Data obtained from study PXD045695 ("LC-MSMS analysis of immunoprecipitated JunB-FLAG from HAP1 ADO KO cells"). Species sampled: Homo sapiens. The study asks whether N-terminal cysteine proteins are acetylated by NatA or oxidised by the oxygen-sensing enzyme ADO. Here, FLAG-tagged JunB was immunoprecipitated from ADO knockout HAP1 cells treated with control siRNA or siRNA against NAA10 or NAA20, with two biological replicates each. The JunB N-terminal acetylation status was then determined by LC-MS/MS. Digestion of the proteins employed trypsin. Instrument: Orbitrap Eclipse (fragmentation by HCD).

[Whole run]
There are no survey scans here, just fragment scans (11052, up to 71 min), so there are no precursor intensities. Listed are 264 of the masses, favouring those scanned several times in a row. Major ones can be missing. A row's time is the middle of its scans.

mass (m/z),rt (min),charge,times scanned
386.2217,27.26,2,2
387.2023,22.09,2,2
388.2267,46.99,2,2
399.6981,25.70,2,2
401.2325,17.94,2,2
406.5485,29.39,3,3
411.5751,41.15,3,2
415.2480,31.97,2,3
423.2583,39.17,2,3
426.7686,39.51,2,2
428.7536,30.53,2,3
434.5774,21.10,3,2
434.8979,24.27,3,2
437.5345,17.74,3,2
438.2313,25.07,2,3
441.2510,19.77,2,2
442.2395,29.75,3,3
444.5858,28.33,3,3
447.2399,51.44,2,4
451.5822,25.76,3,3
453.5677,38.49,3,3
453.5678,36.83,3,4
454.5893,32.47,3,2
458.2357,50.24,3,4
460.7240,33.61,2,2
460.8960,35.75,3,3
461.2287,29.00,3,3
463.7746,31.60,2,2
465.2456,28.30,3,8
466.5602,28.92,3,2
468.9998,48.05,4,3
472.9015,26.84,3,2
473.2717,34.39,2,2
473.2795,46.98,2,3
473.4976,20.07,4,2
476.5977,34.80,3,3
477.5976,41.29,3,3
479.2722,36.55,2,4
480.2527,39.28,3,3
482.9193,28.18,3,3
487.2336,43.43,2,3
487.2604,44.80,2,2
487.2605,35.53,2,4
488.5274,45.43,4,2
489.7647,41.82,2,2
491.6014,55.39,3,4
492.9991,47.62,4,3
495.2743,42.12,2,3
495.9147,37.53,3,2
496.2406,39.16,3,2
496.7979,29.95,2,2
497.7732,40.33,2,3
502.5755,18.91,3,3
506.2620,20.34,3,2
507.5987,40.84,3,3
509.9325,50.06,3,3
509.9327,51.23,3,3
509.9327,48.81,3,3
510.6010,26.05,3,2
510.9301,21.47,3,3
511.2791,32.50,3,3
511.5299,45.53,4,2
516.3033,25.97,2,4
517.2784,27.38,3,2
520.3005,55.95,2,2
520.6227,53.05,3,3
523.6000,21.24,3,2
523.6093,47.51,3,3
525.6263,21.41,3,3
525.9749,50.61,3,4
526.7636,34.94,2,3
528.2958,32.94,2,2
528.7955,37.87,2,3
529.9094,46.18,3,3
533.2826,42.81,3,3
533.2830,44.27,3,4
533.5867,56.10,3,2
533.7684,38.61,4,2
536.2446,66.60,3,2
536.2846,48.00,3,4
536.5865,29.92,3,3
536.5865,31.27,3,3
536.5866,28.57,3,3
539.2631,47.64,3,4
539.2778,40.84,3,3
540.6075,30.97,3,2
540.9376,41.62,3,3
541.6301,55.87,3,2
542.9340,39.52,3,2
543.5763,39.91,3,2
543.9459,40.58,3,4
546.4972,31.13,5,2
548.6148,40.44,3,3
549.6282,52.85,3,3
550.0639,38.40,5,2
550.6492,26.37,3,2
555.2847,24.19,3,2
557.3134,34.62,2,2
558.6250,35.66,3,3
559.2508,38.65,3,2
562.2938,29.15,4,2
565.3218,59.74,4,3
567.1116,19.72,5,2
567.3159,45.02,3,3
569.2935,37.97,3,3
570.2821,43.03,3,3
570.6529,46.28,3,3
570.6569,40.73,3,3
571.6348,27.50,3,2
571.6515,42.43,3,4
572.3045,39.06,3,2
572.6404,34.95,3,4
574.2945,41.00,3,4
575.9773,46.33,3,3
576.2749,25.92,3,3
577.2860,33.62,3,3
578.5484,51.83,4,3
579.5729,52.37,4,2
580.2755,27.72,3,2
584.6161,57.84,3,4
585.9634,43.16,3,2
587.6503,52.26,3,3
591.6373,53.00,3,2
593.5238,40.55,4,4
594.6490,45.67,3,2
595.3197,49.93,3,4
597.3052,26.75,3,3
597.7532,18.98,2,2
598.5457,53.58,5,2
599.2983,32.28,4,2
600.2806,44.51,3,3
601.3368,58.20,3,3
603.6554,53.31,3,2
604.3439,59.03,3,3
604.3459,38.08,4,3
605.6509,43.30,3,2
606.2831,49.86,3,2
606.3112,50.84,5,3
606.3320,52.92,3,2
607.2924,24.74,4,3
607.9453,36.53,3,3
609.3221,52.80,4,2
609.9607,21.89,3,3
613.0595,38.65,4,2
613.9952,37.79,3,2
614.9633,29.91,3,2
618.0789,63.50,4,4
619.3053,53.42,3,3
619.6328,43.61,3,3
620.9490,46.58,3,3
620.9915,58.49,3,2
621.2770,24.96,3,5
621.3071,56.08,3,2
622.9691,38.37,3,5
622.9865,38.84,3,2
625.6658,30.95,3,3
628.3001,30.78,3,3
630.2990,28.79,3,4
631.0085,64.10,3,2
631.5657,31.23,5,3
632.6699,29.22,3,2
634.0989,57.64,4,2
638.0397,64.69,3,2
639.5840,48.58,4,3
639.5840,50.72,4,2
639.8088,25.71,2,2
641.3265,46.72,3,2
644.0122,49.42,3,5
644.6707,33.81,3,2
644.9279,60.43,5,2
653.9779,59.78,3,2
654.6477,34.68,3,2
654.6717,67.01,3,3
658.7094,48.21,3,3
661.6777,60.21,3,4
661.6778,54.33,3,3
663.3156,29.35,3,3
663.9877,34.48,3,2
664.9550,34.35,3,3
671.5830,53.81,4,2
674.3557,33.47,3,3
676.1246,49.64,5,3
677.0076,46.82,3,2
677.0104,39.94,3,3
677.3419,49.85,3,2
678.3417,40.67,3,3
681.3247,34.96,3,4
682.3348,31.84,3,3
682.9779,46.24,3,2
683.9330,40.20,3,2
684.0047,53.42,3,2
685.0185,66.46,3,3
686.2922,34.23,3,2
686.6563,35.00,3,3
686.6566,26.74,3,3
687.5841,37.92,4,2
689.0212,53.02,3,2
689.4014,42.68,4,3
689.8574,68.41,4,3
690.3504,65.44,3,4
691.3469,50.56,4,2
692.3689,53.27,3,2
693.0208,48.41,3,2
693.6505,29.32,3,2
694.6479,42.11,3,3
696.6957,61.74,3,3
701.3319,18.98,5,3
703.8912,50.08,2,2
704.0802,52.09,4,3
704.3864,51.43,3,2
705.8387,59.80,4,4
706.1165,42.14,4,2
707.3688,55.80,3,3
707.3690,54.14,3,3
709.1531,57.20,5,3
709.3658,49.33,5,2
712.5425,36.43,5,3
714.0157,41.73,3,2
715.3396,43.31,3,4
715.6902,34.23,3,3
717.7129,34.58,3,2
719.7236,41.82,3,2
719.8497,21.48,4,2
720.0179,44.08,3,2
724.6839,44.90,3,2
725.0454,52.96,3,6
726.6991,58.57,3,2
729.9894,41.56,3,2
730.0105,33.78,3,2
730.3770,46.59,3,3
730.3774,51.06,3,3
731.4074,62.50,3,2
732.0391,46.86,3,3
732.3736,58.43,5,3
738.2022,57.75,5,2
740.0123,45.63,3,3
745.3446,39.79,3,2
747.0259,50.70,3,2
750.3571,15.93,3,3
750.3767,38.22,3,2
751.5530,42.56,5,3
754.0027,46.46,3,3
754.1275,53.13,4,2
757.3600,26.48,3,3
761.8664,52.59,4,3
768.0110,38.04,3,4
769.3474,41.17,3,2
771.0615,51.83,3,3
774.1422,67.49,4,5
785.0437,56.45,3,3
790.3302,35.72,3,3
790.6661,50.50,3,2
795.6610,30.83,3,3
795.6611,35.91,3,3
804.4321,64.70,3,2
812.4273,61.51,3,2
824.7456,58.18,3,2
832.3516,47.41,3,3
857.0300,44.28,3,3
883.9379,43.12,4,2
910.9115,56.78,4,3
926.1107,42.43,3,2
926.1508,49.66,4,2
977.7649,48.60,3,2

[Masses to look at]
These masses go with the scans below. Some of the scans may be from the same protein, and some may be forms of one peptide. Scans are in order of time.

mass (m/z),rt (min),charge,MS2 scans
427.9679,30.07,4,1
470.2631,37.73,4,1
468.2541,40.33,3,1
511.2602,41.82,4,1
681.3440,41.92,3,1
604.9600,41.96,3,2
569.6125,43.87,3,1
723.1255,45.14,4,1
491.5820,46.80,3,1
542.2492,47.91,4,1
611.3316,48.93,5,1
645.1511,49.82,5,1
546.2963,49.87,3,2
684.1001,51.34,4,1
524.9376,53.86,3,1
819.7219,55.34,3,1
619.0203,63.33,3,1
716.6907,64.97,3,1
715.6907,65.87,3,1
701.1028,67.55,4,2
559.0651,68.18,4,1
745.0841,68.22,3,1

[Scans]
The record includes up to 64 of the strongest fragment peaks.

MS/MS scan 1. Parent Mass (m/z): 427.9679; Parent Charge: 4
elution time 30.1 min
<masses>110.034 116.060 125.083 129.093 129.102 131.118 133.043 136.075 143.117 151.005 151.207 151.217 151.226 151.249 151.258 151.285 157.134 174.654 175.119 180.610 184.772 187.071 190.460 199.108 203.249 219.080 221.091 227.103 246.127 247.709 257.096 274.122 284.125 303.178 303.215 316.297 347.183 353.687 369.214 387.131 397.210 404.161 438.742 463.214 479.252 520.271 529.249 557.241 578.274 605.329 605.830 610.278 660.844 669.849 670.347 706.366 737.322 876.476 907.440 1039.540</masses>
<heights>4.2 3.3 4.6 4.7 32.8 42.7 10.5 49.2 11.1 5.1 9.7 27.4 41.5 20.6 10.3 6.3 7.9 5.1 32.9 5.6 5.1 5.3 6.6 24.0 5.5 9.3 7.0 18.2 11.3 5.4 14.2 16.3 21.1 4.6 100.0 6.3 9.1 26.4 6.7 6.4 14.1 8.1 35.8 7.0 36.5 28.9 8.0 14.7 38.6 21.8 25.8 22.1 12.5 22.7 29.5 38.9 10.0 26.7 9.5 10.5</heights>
What each peak is:
C(cam) immonium: 133.043
Y immonium: 136.075
y(1): 175.119
internal EG: 187.071
internal PE-CO: 199.108
internal YG: 221.091
internal PE: 227.103
a(2): 246.127
b(2): 274.122
internal PEG: 284.125
y(2): 303.215
y(8)^3+: 347.183
y(5)^2+: 353.687
internal PEGL: 397.210
internal KC(cam)D: 404.161
y(7)^2+: 438.742
y(12)^3+: 479.252
y(8)^2+: 520.271
a(5): 529.249
b(5): 557.241
y(4): 578.274
y(10)^2+: 605.329
y(10)^2+ M+1: 605.830
y(11)-H2O^2+: 660.844
y(11)^2+: 669.849
y(11)^2+ M+1: 670.347
y(5): 706.366
y(7): 876.476
y(8): 1039.540
Candidates, best first:
1) LC(cam)PEGLYGIKC(cam)DKR | confident, 99%
From: Multiple epidermal growth factor-like domains protein 10 (MEGF10, Q96KG7)

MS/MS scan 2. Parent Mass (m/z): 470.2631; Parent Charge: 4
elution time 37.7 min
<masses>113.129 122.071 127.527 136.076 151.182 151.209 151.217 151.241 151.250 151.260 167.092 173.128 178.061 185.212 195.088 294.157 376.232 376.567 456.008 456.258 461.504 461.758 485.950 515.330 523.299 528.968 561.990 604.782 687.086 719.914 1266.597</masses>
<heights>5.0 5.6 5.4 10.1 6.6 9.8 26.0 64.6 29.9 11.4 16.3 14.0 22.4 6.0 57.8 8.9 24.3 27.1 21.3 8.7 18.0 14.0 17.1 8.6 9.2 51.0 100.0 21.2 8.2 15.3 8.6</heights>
What each peak is:
a(2): 167.092
b(2): 195.088
b(3): 294.157
y(9)^3+: 376.232
y(9)^3+ M+1: 376.567
y(15)^4+: 456.008
y(15)^4+ M+1: 456.258
y(12)^3+: 485.950
y(4): 515.330
y(13)^3+: 528.968
y(14)^3+: 561.990
y(12)-NH3^2+: 719.914
Candidates, best first:
1) GHVELSEARLRDVLQR | fairly confident, 90%
From: Zinc finger CCCH-type antiviral protein 1-like (ZC3HAV1L, Q96H79)

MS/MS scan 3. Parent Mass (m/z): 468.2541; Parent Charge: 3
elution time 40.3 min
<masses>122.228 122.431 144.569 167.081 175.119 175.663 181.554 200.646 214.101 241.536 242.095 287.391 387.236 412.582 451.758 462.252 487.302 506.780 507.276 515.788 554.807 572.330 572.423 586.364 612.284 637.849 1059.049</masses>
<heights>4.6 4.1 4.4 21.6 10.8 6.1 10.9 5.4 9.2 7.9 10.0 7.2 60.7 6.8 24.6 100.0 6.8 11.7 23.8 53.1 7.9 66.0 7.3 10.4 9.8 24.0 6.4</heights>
What each peak is:
y(1): 175.119
b(2)-H2O: 242.095
y(6)^2+: 387.236
y(7)^2+: 451.758
parent-H2O^3+: 462.252
y(8)-H2O^2+: 506.780
y(8)-NH3^2+: 507.276
y(8)^2+: 515.788
y(9)^2+: 572.330
b(5)-H2O: 612.284
y(10)^2+: 637.849
Candidates, best first:
1) QMLQEIRESLR | confident, 99%
From: Serine/threonine-protein kinase LATS1 (LATS1, O95835)

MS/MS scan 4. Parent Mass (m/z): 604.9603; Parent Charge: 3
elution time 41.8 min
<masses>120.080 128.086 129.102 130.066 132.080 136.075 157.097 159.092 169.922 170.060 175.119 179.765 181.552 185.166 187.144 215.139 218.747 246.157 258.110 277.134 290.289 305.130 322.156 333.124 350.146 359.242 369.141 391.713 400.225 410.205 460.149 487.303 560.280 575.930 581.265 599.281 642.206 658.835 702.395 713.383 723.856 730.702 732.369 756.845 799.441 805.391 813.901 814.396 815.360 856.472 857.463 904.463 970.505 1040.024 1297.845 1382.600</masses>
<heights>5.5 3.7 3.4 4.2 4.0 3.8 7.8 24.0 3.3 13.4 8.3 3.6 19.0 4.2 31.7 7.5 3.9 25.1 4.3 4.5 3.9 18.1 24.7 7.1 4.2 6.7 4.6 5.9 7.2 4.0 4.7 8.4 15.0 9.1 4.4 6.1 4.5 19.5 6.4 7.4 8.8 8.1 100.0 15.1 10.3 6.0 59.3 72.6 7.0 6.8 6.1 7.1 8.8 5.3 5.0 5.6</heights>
What each peak is:
F immonium: 120.080
Y immonium: 136.075
W immonium: 159.092
y(1): 175.119
internal EQ: 258.110
a(2): 322.156
y(5): 560.280
parent-NH3^3+: 599.281
y(11)^2+: 658.835
y(12)-NH3^2+: 723.856
y(12)^2+: 732.369
y(13)-NH3^2+: 805.391
y(13)^2+: 813.901
y(13)^2+ M+1: 814.396
Candidates, best first:
1) WYFTREQLENSPSR | fairly confident, 90%
From: Cyclin-T1 (CCNT1, O60563)

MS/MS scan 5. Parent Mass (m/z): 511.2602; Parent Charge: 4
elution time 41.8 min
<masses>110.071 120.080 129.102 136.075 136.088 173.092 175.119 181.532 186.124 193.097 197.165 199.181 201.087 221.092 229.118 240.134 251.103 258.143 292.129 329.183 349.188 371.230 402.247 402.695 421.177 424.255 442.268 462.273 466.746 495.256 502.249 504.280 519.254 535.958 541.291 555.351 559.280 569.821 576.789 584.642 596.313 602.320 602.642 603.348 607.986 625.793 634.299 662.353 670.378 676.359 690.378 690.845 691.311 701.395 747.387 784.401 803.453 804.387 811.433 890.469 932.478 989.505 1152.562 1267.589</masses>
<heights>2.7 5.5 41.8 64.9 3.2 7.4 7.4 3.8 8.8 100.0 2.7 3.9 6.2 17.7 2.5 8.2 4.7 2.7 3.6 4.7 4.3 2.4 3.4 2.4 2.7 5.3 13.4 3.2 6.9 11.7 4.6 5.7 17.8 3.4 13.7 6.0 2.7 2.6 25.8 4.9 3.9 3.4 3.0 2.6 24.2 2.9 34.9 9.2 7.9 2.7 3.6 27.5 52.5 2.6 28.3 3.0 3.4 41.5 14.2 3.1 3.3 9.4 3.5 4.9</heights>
What each peak is:
Y immonium: 136.075
internal AE-CO: 173.092
y(1): 175.119
internal GK: 186.124
a(2): 193.097
internal AE: 201.087
b(2): 221.092
internal ID: 229.118
internal EK-H2O: 240.134
internal EK: 258.143
b(3): 292.129
internal AEK: 329.183
internal YGK: 349.188
internal EKL: 371.230
y(7)^2+: 402.695
b(4): 421.177
internal AEKL: 442.268
internal YGKL: 462.273
y(8)^2+: 466.746
y(9)^2+: 495.256
y(4): 519.254
y(14)^3+: 541.291
y(10)^2+: 576.789
y(16)^3+: 607.986
y(11)-NH3^2+: 625.793
y(11)^2+: 634.299
b(6): 662.353
b(12)^2+: 676.359
y(12)^2+: 690.845
y(6): 691.311
y(13)^2+: 747.387
y(7): 804.387
y(14)^2+: 811.433
b(8): 890.469
y(8): 932.478
y(9): 989.505
y(10): 1152.562
y(11): 1267.589
Candidates, best first:
1) GYAEKLIDYGKLGDTNER | confident, 99%
From: Large ribosomal subunit protein bL17m (MRPL17, Q9NRX2)

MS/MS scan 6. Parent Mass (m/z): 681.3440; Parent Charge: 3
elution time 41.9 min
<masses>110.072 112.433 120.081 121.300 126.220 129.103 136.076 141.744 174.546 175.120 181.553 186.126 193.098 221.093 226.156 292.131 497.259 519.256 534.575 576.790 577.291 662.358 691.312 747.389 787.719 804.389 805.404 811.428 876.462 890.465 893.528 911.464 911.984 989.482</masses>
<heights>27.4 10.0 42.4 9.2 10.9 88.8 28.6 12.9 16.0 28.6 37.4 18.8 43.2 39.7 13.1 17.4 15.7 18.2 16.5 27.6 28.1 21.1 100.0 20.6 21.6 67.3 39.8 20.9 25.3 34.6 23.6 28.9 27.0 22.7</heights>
Same neutral mass as scan 5, in a different charge state and at about the same time. Recurring here: scan 5's b(8), y(1), y(4), y(6), y(7), y(10)^2+, y(13)^2+ and y(14)^2+.
What each peak is:
Y immonium: 136.076
y(1): 175.120
internal GK: 186.126
a(2): 193.098
b(2): 221.093
b(3): 292.131
y(4): 519.256
y(10)^2+: 576.790
y(10)^2+ M+1: 577.291
b(6): 662.358
y(6): 691.312
y(13)^2+: 747.389
y(7): 804.389
y(14)^2+: 811.428
b(8): 890.465
y(16)^2+: 911.464
Candidates, best first:
1) GYAEKLIDYGKLGDTNER | confident, 99%
From: Large ribosomal subunit protein bL17m (MRPL17, Q9NRX2)

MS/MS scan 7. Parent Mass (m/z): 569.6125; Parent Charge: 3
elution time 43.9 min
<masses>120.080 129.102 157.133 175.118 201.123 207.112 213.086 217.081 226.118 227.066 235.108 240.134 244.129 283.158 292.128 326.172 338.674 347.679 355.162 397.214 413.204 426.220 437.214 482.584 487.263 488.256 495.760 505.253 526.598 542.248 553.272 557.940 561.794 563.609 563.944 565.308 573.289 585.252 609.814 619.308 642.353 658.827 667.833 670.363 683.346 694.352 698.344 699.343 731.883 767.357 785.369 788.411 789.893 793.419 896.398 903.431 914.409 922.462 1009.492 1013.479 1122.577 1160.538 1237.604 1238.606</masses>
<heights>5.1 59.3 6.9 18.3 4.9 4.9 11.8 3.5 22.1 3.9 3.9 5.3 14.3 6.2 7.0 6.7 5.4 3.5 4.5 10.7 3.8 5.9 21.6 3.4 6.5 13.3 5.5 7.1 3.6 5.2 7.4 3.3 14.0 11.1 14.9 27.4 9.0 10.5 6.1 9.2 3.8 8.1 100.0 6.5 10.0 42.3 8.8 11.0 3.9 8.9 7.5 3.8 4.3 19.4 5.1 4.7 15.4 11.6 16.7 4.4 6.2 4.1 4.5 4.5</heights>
What each peak is:
F immonium: 120.080
y(1): 175.118
internal LS: 201.123
internal PD: 213.086
a(2): 217.081
b(2)-H2O: 227.066
internal DK: 244.129
y(4)^2+: 283.158
internal PDL: 326.172
y(5)-H2O^2+: 338.674
y(5)^2+: 347.679
b(3)-H2O: 355.162
y(6)^2+: 397.214
internal PDLS: 413.204
y(3): 437.214
y(12)^3+: 488.256
y(8)^2+: 505.253
y(13)^3+: 526.598
internal PDLSE: 542.248
y(9)^2+: 561.794
parent-H2O^3+: 563.609
parent-H2O^3+ M+1: 563.944
y(4): 565.308
b(5): 585.252
y(10)^2+: 619.308
y(11)-H2O^2+: 658.827
y(11)^2+: 667.833
y(5): 694.352
y(12)^2+: 731.883
b(7)-H2O: 767.357
b(7): 785.369
y(6): 793.419
b(8)-H2O: 896.398
b(8): 914.409
y(7): 922.462
y(8): 1009.492
b(9): 1013.479
y(9): 1122.577
y(10): 1237.604
y(10) M+1: 1238.606
Candidates, best first:
1) (ac)-SDKPDLSEVEKFDR | confident, 99%
From: Thymosin beta-15A (TMSB15A, P0CG34)

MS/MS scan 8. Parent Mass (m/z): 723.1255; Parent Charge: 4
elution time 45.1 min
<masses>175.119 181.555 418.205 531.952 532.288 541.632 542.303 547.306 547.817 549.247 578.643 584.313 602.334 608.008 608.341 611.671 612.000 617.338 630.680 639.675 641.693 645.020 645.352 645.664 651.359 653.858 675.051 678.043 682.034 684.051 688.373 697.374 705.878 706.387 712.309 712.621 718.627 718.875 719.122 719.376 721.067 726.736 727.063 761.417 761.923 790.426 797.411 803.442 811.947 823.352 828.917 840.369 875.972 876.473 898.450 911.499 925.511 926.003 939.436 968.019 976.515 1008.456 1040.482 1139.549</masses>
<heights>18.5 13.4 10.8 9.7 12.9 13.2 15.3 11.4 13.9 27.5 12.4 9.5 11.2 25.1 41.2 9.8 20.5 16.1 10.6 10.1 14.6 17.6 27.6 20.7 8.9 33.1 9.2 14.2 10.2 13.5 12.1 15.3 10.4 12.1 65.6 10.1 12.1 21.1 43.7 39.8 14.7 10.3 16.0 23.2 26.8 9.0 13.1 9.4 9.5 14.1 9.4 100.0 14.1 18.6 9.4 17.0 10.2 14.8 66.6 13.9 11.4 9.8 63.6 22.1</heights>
What each peak is:
y(1): 175.119
y(3): 418.205
b(14)^3+: 541.632
b(5): 542.303
b(9)^2+: 547.817
y(4): 549.247
b(15)^3+: 584.313
b(16)^3+: 617.338
b(11)-NH3^2+: 645.352
b(11)^2+: 653.858
b(18)^3+: 684.051
b(12)-H2O^2+: 688.373
b(12)^2+: 697.374
y(5): 712.309
parent-H2O^4+: 718.627
parent-NH3^4+: 718.875
parent-NH3^4+ M+1: 719.122
parent-NH3^4+ M+2: 719.376
b(19)^3+: 726.736
b(13)^2+: 761.417
b(13)^2+ M+1: 761.923
b(14)-NH3^2+: 803.442
b(14)^2+: 811.947
y(6)-NH3: 823.352
y(6): 840.369
b(15)^2+: 875.972
b(15)^2+ M+1: 876.473
y(15)^2+: 898.450
b(16)^2+: 925.511
y(7): 939.436
y(8): 1040.482
y(9): 1139.549
Candidates, best first:
1) RNGTLPWLRPDSKTQVTVQYMQDR | confident, 99%
From: S-adenosylmethionine synthase isoform type-2 (MAT2A, P31153)

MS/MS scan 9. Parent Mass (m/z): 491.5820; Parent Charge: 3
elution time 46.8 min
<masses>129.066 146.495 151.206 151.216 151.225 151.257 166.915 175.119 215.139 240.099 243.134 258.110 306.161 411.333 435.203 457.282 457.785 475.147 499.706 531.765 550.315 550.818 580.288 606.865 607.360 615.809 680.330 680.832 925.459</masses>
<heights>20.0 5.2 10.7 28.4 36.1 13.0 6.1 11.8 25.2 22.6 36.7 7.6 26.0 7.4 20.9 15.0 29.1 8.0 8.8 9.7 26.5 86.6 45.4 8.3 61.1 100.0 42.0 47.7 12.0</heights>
What each peak is:
y(1): 175.119
a(2): 215.139
b(2): 243.134
y(2): 306.161
y(3): 435.203
y(8)^2+: 531.765
y(9)^2+: 580.288
y(10)^2+: 615.809
y(11)^2+: 680.330
y(11)^2+ M+1: 680.832
Candidates, best first:
1) IEAPWARVDEMR | confident, 99%
From: Large ribosomal subunit protein bL17m (MRPL17, Q9NRX2)

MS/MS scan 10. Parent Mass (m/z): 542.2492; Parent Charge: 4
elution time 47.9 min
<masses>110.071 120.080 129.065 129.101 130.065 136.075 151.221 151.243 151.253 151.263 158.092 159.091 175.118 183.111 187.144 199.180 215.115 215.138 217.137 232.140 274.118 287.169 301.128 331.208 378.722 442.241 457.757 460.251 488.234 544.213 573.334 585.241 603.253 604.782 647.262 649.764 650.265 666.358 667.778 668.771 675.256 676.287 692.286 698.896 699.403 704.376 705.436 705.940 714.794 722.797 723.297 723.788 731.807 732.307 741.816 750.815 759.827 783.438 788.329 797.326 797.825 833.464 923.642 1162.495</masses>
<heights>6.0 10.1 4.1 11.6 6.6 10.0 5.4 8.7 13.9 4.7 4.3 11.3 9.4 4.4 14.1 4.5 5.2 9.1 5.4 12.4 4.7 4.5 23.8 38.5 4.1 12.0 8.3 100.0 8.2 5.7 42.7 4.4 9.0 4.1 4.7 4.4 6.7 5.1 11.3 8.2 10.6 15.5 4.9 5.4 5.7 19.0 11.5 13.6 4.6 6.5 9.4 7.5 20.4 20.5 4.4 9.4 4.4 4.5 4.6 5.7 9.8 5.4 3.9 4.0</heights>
What each peak is:
H immonium: 110.071
Y immonium: 136.075
y(1)-NH3: 158.092
W immonium: 159.091
y(1): 175.118
y(2)-NH3: 215.115
y(2): 232.140
internal SW: 274.118
y(5)^2+: 287.169
b(2): 301.128
y(3): 331.208
y(4)-H2O: 442.241
y(4): 460.251
b(4): 544.213
y(5): 573.334
b(9)^2+: 603.253
a(5): 647.262
b(10)^2+: 667.778
b(5): 675.256
y(6): 704.376
b(11)-H2O^2+: 722.797
b(11)-NH3^2+: 723.297
b(11)^2+: 731.807
b(11)^2+ M+1: 732.307
b(12)^2+: 797.326
b(12)^2+ M+1: 797.825
Candidates, best first:
1) YHNEMKSWEEQMIEVGR | confident, 99%
From: Transcription factor A, mitochondrial (TFAM, Q00059)

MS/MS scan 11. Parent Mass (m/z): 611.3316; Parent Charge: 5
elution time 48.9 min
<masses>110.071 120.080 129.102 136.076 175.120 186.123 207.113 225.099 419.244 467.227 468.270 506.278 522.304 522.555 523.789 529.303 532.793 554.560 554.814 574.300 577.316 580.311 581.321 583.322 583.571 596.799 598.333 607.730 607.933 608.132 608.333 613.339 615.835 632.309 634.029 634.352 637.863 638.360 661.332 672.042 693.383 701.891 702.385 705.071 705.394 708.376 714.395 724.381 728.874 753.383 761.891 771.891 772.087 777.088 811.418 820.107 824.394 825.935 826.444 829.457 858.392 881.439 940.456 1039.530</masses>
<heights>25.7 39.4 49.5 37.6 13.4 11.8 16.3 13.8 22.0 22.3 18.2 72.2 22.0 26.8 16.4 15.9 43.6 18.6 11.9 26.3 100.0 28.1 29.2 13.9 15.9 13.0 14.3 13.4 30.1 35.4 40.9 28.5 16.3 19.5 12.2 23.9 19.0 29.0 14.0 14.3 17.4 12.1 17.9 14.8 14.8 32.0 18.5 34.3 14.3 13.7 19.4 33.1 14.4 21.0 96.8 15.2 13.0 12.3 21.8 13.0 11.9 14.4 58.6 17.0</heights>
What each peak is:
H immonium: 110.071
F immonium: 120.080
y(1): 175.120
internal KG: 186.123
b(2): 225.099
y(3): 419.244
b(4): 467.227
b(8)^2+: 468.270
y(4): 506.278
b(9)-H2O^2+: 523.789
b(9)^2+: 532.793
y(5): 577.316
b(5): 580.311
b(10)^2+: 581.321
parent-H2O^5+: 607.730
parent-NH3^5+: 607.933
parent-NH3^5+ M+1: 608.132
parent-NH3^5+ M+2: 608.333
b(17)^3+: 634.029
b(11)^2+: 637.863
b(11)^2+ M+1: 638.360
b(18)^3+: 672.042
b(12)-NH3^2+: 693.383
b(12)^2+: 701.891
b(19)^3+: 705.071
b(6): 708.376
y(6): 724.381
y(14)-NH3^2+: 753.383
y(14)^2+: 761.891
b(21)^3+: 777.088
y(7): 811.418
y(15)^2+: 825.935
y(15)^2+ M+1: 826.444
b(15)-NH3^2+: 829.457
y(8): 940.456
y(9): 1039.530
Candidates, best first:
1) HSELLQKVEPLQKGSPKNVESFASMLR | confident, 99%
From: Small ribosomal subunit protein bS1m (MRPS28, Q9Y2Q9)

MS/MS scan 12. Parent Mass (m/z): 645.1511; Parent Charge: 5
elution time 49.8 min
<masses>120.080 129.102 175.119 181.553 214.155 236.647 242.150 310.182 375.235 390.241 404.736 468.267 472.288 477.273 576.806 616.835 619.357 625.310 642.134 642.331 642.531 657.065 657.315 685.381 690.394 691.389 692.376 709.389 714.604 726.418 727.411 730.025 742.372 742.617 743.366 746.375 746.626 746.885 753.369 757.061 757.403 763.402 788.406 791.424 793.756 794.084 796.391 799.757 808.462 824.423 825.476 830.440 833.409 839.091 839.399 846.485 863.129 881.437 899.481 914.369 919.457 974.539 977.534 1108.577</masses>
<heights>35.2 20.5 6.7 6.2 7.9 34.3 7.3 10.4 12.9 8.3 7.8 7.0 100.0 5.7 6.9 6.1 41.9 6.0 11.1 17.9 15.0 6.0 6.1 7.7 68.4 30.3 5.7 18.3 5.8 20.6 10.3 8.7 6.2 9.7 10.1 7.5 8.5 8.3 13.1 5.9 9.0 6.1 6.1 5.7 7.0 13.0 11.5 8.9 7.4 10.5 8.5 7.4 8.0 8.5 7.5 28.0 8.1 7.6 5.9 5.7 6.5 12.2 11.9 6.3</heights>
What each peak is:
F immonium: 120.080
y(1): 175.119
a(2): 214.155
y(4)^2+: 236.647
b(2): 242.150
y(5)^2+: 310.182
y(3): 375.235
b(7)-NH3^2+: 404.736
b(8)-H2O^2+: 468.267
y(4): 472.288
b(8)^2+: 477.273
y(5): 619.357
y(6): 690.394
b(6)-NH3: 709.389
b(6): 726.418
y(22)^3+: 799.757
b(7)-NH3: 808.462
b(7): 825.476
y(8): 846.485
y(16)^2+: 899.481
y(9): 974.539
y(18)^2+: 977.534
Candidates, best first:
1) QIKINEVQTDVGVDTKHQTLQGVAFPISR | confident, 99%
From: Twinfilin-1 (TWF1, Q12792)

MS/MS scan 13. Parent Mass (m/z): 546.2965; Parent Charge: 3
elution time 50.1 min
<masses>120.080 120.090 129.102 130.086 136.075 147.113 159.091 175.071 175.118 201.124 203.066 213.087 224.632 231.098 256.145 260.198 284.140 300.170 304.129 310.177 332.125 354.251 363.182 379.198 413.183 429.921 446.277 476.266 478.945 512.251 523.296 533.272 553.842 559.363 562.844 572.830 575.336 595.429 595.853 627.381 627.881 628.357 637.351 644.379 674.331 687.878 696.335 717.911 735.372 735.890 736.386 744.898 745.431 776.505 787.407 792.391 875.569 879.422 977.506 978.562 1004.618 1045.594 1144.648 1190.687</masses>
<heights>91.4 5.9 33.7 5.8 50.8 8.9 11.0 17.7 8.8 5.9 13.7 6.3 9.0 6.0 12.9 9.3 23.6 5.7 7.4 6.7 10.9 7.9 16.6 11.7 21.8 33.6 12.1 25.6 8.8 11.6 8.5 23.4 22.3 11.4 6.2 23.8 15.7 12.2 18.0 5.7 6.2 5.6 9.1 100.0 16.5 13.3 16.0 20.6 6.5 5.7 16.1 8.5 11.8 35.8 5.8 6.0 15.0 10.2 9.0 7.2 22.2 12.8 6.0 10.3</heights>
What each peak is:
F immonium: 120.080
Y immonium: 136.075
W immonium: 159.091
a(2): 175.071
b(2): 203.066
internal PW-CO: 256.145
internal PW: 284.140
y(2): 310.177
b(3)-H2O: 332.125
internal PKK: 354.251
internal PWE: 413.183
y(10)^3+: 429.921
y(11)^3+: 478.945
internal PWEV: 512.251
internal PKKLK: 595.429
y(9)^2+: 595.853
y(10)^2+: 644.379
y(11)^2+: 717.911
y(6): 776.505
y(7): 875.569
y(8): 1004.618
y(9): 1190.687
Candidates, best first:
1) DSFPWEVPKKLKY | confident, 99%
From: S-adenosylmethionine synthase isoform type-2 (MAT2A, P31153)

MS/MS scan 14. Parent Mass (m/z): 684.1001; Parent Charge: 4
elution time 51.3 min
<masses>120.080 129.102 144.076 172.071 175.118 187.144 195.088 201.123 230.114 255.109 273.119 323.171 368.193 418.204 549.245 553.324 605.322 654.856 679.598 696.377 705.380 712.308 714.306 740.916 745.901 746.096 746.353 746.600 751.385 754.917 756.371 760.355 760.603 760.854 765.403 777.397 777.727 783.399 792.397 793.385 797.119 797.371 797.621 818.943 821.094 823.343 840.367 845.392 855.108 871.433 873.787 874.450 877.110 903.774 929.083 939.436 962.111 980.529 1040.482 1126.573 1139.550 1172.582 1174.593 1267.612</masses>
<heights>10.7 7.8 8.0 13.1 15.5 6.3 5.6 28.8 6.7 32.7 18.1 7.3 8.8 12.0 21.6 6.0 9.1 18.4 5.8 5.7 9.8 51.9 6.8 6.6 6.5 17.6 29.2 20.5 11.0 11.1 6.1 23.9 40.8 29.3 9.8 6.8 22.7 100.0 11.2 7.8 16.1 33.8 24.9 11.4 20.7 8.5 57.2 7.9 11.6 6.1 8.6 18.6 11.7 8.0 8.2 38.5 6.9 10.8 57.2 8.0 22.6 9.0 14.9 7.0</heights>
Relative to scan 8, the neutral mass is about 156.10 Da lighter. Recurring here: that scan's y(1), y(3), y(4), y(5), y(6), y(7), y(8) and y(9).
What each peak is:
a(2): 144.076
b(2): 172.071
y(1): 175.118
internal VT: 201.123
internal TQ: 230.114
b(3)-H2O: 255.109
b(3): 273.119
b(4)-H2O: 368.193
y(3): 418.204
y(4): 549.245
internal PWLR: 553.324
parent-H2O^4+: 679.598
y(5): 712.308
internal PWLRPD: 765.403
y(19)^3+: 783.399
y(13)^2+: 792.397
y(20)^3+: 821.094
y(6)-NH3: 823.343
y(6): 840.367
y(22)^3+: 873.787
y(7): 939.436
y(8): 1040.482
y(9): 1139.550
y(19)^2+: 1174.593
y(10): 1267.612
Candidates, best first:
1) NGTLPWLRPDSKTQVTVQYMQDR | confident, 99%
From: S-adenosylmethionine synthase isoform type-2 (MAT2A, P31153)

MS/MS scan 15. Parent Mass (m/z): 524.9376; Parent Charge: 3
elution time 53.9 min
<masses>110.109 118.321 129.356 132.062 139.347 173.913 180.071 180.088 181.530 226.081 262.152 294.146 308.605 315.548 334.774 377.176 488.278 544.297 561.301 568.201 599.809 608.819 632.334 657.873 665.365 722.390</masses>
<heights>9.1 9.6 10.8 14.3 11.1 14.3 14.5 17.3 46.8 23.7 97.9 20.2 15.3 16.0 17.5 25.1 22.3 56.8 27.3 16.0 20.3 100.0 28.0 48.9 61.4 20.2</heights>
What each peak is:
y(3)-H2O^2+: 180.088
b(2)-H2O: 226.081
y(2): 262.152
y(3): 377.176
y(10)^2+: 544.297
y(5): 561.301
y(11)-H2O^2+: 599.809
y(11)^2+: 608.819
y(6): 632.334
y(12)^2+: 665.365
y(13)^2+: 722.390
Candidates, best first:
1) ENLEARVEAALDSR | confident, 99%
From: Small ribosomal subunit protein mS26 (MRPS26, Q9BYN8)

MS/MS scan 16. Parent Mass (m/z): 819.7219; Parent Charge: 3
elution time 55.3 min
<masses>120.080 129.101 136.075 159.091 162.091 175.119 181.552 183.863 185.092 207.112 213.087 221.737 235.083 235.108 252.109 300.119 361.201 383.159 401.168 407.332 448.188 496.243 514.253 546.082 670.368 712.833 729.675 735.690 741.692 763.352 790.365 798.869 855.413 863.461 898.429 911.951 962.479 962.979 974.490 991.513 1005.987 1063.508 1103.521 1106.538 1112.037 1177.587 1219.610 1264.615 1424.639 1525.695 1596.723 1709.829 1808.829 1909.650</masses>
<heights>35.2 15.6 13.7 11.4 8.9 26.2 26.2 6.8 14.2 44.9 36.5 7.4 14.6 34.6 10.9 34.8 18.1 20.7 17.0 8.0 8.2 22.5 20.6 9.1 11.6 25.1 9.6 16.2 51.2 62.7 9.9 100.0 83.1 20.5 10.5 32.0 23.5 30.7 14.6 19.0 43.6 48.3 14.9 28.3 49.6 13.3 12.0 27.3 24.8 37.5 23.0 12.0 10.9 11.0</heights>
What each peak is:
F immonium: 120.080
W immonium: 159.091
y(1): 175.119
internal SP: 185.092
a(2): 207.112
internal PD: 213.087
b(2): 235.108
internal SPD: 300.119
y(2): 361.201
internal PDST: 401.168
internal PDSTL: 514.253
y(11)^2+: 712.833
y(19)^3+: 741.692
y(12)^2+: 763.352
y(13)-NH3^2+: 790.365
y(13)^2+: 798.869
y(14)^2+: 855.413
y(6): 863.461
y(15)^2+: 911.951
y(16)^2+: 962.479
y(16)^2+ M+1: 962.979
y(7)-NH3: 974.490
y(7): 991.513
y(17)^2+: 1005.987
y(18)^2+: 1063.508
y(19)-NH3^2+: 1103.521
y(8): 1106.538
y(19)^2+: 1112.037
y(9): 1177.587
y(10): 1264.615
y(11): 1424.639
y(12): 1525.695
y(13): 1596.723
y(14): 1709.829
Candidates, best first:
1) FSPDSTLLATC(cam)SADQTC(cam)KIWR | confident, 99%
From: Target of rapamycin complex subunit LST8 (MLST8, Q9BVC4)

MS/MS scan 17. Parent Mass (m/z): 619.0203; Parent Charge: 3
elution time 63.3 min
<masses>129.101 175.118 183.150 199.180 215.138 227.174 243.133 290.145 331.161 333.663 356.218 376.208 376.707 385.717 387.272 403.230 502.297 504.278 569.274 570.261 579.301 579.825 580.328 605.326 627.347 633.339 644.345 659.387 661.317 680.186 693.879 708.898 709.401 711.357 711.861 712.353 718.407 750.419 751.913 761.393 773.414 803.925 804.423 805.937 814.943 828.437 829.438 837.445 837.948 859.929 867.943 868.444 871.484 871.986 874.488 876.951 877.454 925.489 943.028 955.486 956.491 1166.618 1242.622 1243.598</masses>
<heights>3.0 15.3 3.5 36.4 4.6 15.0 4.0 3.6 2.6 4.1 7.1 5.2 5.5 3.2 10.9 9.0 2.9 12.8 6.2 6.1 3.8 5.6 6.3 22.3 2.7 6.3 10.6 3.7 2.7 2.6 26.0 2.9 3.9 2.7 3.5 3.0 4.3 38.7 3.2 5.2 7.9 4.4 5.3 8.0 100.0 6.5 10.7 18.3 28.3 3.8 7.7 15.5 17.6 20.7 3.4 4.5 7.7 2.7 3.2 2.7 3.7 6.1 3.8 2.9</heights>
What each peak is:
y(1): 175.118
a(2): 199.180
internal LE-CO: 215.138
b(2): 227.174
internal LE: 243.133
b(3): 356.218
y(3): 387.272
y(4): 502.297
y(9)^2+: 579.825
y(9)^2+ M+1: 580.328
y(5): 633.339
y(10)^2+: 644.345
y(11)^2+: 693.879
y(12)^2+: 750.419
y(6): 761.393
y(13)-H2O^2+: 805.937
y(13)^2+: 814.943
y(14)^2+: 871.484
y(14)^2+ M+1: 871.986
y(7): 874.488
Candidates, best first:
1) LLEIVERQLQMDVIR | confident, 99%
From: Twinfilin-1 (TWF1, Q12792)
Apparently also in the isolation window: QQKSDPIQEIRDLAEITTLDR/4 at m/z 618.08, with y(2) 290.145, y(3) 403.230, y(4) 504.278, y(5) 605.326, y(6) 718.407

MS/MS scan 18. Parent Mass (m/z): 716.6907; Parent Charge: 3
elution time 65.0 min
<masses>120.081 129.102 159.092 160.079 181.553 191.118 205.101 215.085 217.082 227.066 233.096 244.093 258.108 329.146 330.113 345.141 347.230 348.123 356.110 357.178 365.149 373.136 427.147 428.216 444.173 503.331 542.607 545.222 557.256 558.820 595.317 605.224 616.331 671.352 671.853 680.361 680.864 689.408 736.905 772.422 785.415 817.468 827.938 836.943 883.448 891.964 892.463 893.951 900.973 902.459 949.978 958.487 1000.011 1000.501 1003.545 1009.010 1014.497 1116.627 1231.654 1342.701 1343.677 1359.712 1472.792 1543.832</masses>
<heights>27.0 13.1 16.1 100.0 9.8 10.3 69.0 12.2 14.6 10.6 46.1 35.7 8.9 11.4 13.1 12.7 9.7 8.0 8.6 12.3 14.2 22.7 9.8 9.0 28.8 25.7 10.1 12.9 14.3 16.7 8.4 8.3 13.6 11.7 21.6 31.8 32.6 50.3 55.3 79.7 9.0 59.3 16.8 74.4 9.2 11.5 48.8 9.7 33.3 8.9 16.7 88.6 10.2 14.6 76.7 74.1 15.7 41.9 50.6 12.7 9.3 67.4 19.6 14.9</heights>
What each peak is:
W immonium: 159.092
a(2): 205.101
b(2)-H2O: 215.085
internal TD: 217.082
b(2): 233.096
internal DQ: 244.093
internal QE: 258.108
internal QEA: 329.146
b(3)-H2O: 330.113
internal TDQ: 345.141
y(3): 347.230
b(3): 348.123
internal IQD: 357.178
internal DQE: 373.136
internal AIQD: 428.216
internal DQEA: 444.173
y(4): 503.331
y(8)^2+: 558.820
b(5): 605.224
y(9)^2+: 616.331
y(10)-H2O^2+: 671.352
y(10)-NH3^2+: 671.853
y(10)^2+: 680.361
y(10)^2+ M+1: 680.864
y(5): 689.408
y(11)^2+: 736.905
y(12)^2+: 772.422
y(6): 817.468
y(13)-H2O^2+: 827.938
y(13)^2+: 836.943
y(14)-H2O^2+: 891.964
y(14)-NH3^2+: 892.463
y(14)^2+: 900.973
y(15)-NH3^2+: 949.978
y(15)^2+: 958.487
y(16)-H2O^2+: 1000.011
y(16)-NH3^2+: 1000.501
y(7): 1003.545
y(16)^2+: 1009.010
y(8): 1116.627
y(9): 1231.654
y(10)-NH3: 1342.701
y(10): 1359.712
y(11): 1472.792
y(12): 1543.832
Candidates, best first:
1) MTDQEAIQDLWQWRKSL | confident, 99%
From: Nucleophosmin (NPM1, P06748)

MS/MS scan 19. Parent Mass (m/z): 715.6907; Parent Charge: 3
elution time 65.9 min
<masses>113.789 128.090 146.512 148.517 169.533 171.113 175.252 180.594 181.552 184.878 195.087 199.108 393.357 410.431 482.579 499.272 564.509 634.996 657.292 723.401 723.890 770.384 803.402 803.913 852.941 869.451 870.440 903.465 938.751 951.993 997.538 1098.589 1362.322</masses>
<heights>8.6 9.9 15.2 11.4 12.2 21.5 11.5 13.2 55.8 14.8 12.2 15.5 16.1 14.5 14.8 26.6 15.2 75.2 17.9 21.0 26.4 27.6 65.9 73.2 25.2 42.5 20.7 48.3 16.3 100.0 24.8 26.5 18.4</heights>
What each peak is:
internal PT-CO: 171.113
internal HG: 195.087
internal PT: 199.108
y(9)^2+: 499.272
y(17)^3+: 634.996
y(6): 657.292
y(13)^2+: 723.401
y(7): 770.384
y(14)^2+: 803.402
y(15)^2+: 852.941
y(8): 869.451
y(16)^2+: 903.465
y(17)^2+: 951.993
y(9): 997.538
y(10): 1098.589
Candidates, best first:
1) (ac)-AEPTVC(cam)SFLTKVLC(cam)AHGGR | confident, 99%
From: Zinc finger CCCH-type antiviral protein 1-like (ZC3HAV1L, Q96H79)

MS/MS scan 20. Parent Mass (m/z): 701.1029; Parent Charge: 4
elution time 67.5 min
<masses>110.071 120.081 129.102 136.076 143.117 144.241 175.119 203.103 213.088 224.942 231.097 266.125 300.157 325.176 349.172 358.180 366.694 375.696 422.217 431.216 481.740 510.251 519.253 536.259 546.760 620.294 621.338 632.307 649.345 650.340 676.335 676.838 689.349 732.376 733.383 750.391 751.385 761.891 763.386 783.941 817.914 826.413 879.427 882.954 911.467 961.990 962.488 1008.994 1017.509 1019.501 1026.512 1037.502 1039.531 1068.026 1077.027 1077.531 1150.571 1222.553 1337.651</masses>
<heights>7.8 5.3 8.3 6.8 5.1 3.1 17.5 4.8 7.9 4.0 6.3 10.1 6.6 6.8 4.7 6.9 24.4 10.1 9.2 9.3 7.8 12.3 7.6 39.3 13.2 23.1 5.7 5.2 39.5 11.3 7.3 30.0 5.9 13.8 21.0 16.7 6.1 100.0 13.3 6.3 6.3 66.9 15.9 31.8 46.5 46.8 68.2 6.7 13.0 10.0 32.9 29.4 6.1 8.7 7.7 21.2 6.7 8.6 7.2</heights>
What each peak is:
H immonium: 110.071
F immonium: 120.081
y(1): 175.119
internal TE-CO: 203.103
internal TE-H2O: 213.088
internal TE: 231.097
b(2): 266.125
internal GLE: 300.157
b(6)^2+: 325.176
b(7)-H2O^2+: 366.694
b(7)^2+: 375.696
b(4): 422.217
b(8)-H2O^2+: 431.216
b(9)-H2O^2+: 481.740
b(10)-H2O^2+: 510.251
b(10)^2+: 519.253
b(5): 536.259
y(9)^2+: 546.760
y(10)^2+: 620.294
b(6)-NH3: 632.307
b(6): 649.345
y(5): 676.335
y(11)^2+: 676.838
b(7)-H2O: 732.376
y(12)^2+: 733.383
b(7): 750.391
y(13)^2+: 761.891
y(14)^2+: 826.413
b(8): 879.427
y(15)^2+: 882.954
y(16)^2+: 911.467
y(17)^2+: 961.990
y(17)^2+ M+1: 962.488
y(18)-H2O^2+: 1017.509
b(10)-H2O: 1019.501
y(18)^2+: 1026.512
b(10): 1037.502
y(19)-H2O^2+: 1068.026
y(19)^2+: 1077.027
b(11): 1150.571
y(10)-NH3: 1222.553
Candidates, best first:
1) HQGVNITETGLEGLLFGMLDRETDR | confident, 99%
From: HEAT repeat-containing protein 5B (HEATR5B, Q9P2D3)

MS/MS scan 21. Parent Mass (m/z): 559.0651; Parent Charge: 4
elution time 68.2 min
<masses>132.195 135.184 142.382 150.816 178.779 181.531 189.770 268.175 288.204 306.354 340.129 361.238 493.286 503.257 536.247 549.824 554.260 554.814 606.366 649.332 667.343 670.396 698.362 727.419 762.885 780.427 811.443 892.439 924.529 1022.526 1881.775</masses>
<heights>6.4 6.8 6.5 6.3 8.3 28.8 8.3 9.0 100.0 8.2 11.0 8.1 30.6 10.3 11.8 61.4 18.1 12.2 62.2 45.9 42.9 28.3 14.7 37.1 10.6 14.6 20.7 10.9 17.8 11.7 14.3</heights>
What each peak is:
y(2): 288.204
b(3): 340.129
y(8)^2+: 493.286
b(9)-NH3^2+: 503.257
b(5)-H2O: 536.247
y(9)^2+: 549.824
b(5): 554.260
parent-NH3^4+: 554.814
y(10)^2+: 606.366
b(6)-H2O: 649.332
b(6): 667.343
y(11)^2+: 670.396
y(12)^2+: 727.419
b(7): 780.427
b(9): 1022.526
Candidates, best first:
1) DSHLTLLNQLLQGLRQDLR | confident, 99%
From: Large ribosomal subunit protein bL17m (MRPL17, Q9NRX2)

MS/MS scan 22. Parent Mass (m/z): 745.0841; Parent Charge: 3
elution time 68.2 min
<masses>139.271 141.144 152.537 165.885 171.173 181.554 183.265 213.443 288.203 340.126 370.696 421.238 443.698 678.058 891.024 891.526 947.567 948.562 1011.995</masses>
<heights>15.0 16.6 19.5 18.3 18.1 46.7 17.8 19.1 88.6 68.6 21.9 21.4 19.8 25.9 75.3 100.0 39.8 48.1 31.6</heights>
What each peak is:
y(2): 288.203
b(3): 340.126
y(15)^2+: 891.024
y(15)^2+ M+1: 891.526
y(16)^2+: 947.567
Candidates, best first:
1) DSHLTLLNQLLQGLRQDLR | tentative, 60%
From: Large ribosomal subunit protein bL17m (MRPL17, Q9NRX2), if the peptide is right

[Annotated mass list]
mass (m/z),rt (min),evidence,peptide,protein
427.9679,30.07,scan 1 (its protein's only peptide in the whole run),LC(cam)PEGLYGIKC(cam)DKR,MEGF10 (rests on one peptide)
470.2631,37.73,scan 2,GHVELSEARLRDVLQR,ZC3HAV1L
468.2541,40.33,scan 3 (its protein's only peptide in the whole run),QMLQEIRESLR,LATS1 (rests on one peptide)
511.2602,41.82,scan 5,GYAEKLIDYGKLGDTNER,MRPL17
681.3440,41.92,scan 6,GYAEKLIDYGKLGDTNER,MRPL17
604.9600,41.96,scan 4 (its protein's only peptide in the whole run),WYFTREQLENSPSR,CCNT1 (rests on one peptide)
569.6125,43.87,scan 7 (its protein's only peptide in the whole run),(ac)-SDKPDLSEVEKFDR,TMSB15A (rests on one peptide)
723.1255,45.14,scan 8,RNGTLPWLRPDSKTQVTVQYMQDR,MAT2A
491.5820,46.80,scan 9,IEAPWARVDEMR,MRPL17
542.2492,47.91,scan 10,YHNEMKSWEEQMIEVGR,TFAM
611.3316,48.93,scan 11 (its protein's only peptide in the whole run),HSELLQKVEPLQKGSPKNVESFASMLR,MRPS28 (rests on one peptide)
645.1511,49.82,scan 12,QIKINEVQTDVGVDTKHQTLQGVAFPISR,TWF1
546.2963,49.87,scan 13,DSFPWEVPKKLKY,MAT2A
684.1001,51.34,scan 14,NGTLPWLRPDSKTQVTVQYMQDR,MAT2A
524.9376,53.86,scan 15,ENLEARVEAALDSR,MRPS26
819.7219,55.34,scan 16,FSPDSTLLATC(cam)SADQTC(cam)KIWR,MLST8
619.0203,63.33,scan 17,LLEIVERQLQMDVIR,TWF1
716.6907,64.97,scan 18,MTDQEAIQDLWQWRKSL,NPM1
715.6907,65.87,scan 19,(ac)-AEPTVC(cam)SFLTKVLC(cam)AHGGR,ZC3HAV1L
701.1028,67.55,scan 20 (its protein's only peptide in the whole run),HQGVNITETGLEGLLFGMLDRETDR,HEATR5B (rests on one peptide)
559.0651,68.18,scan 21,DSHLTLLNQLLQGLRQDLR,MRPL17
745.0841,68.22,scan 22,DSHLTLLNQLLQGLRQDLR (uncertain),"MRPL17, if the peptide is right"

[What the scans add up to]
- Scans 2 and 19: 2 peptides of Zinc finger CCCH-type antiviral protein 1-like (ZC3HAV1L, Q96H79). These scans cover residues 2-20 and 28-43 of its 300 residues.
- Scans 5, 6, 9 and 21: 3 peptides of Large ribosomal subunit protein bL17m (MRPL17, Q9NRX2). These scans cover residues 42-71 and 139-157 of its 175 residues. Scan 22 may belong here too.
- Scans 8, 13 and 14: 3 peptides of S-adenosylmethionine synthase isoform type-2 (MAT2A, P31153). These scans cover residues 169-192 and 383-395 of its 395 residues.
- Scans 12 and 17: 2 peptides of Twinfilin-1 (TWF1, Q12792). These scans cover residues 156-184 and 279-293 of its 350 residues.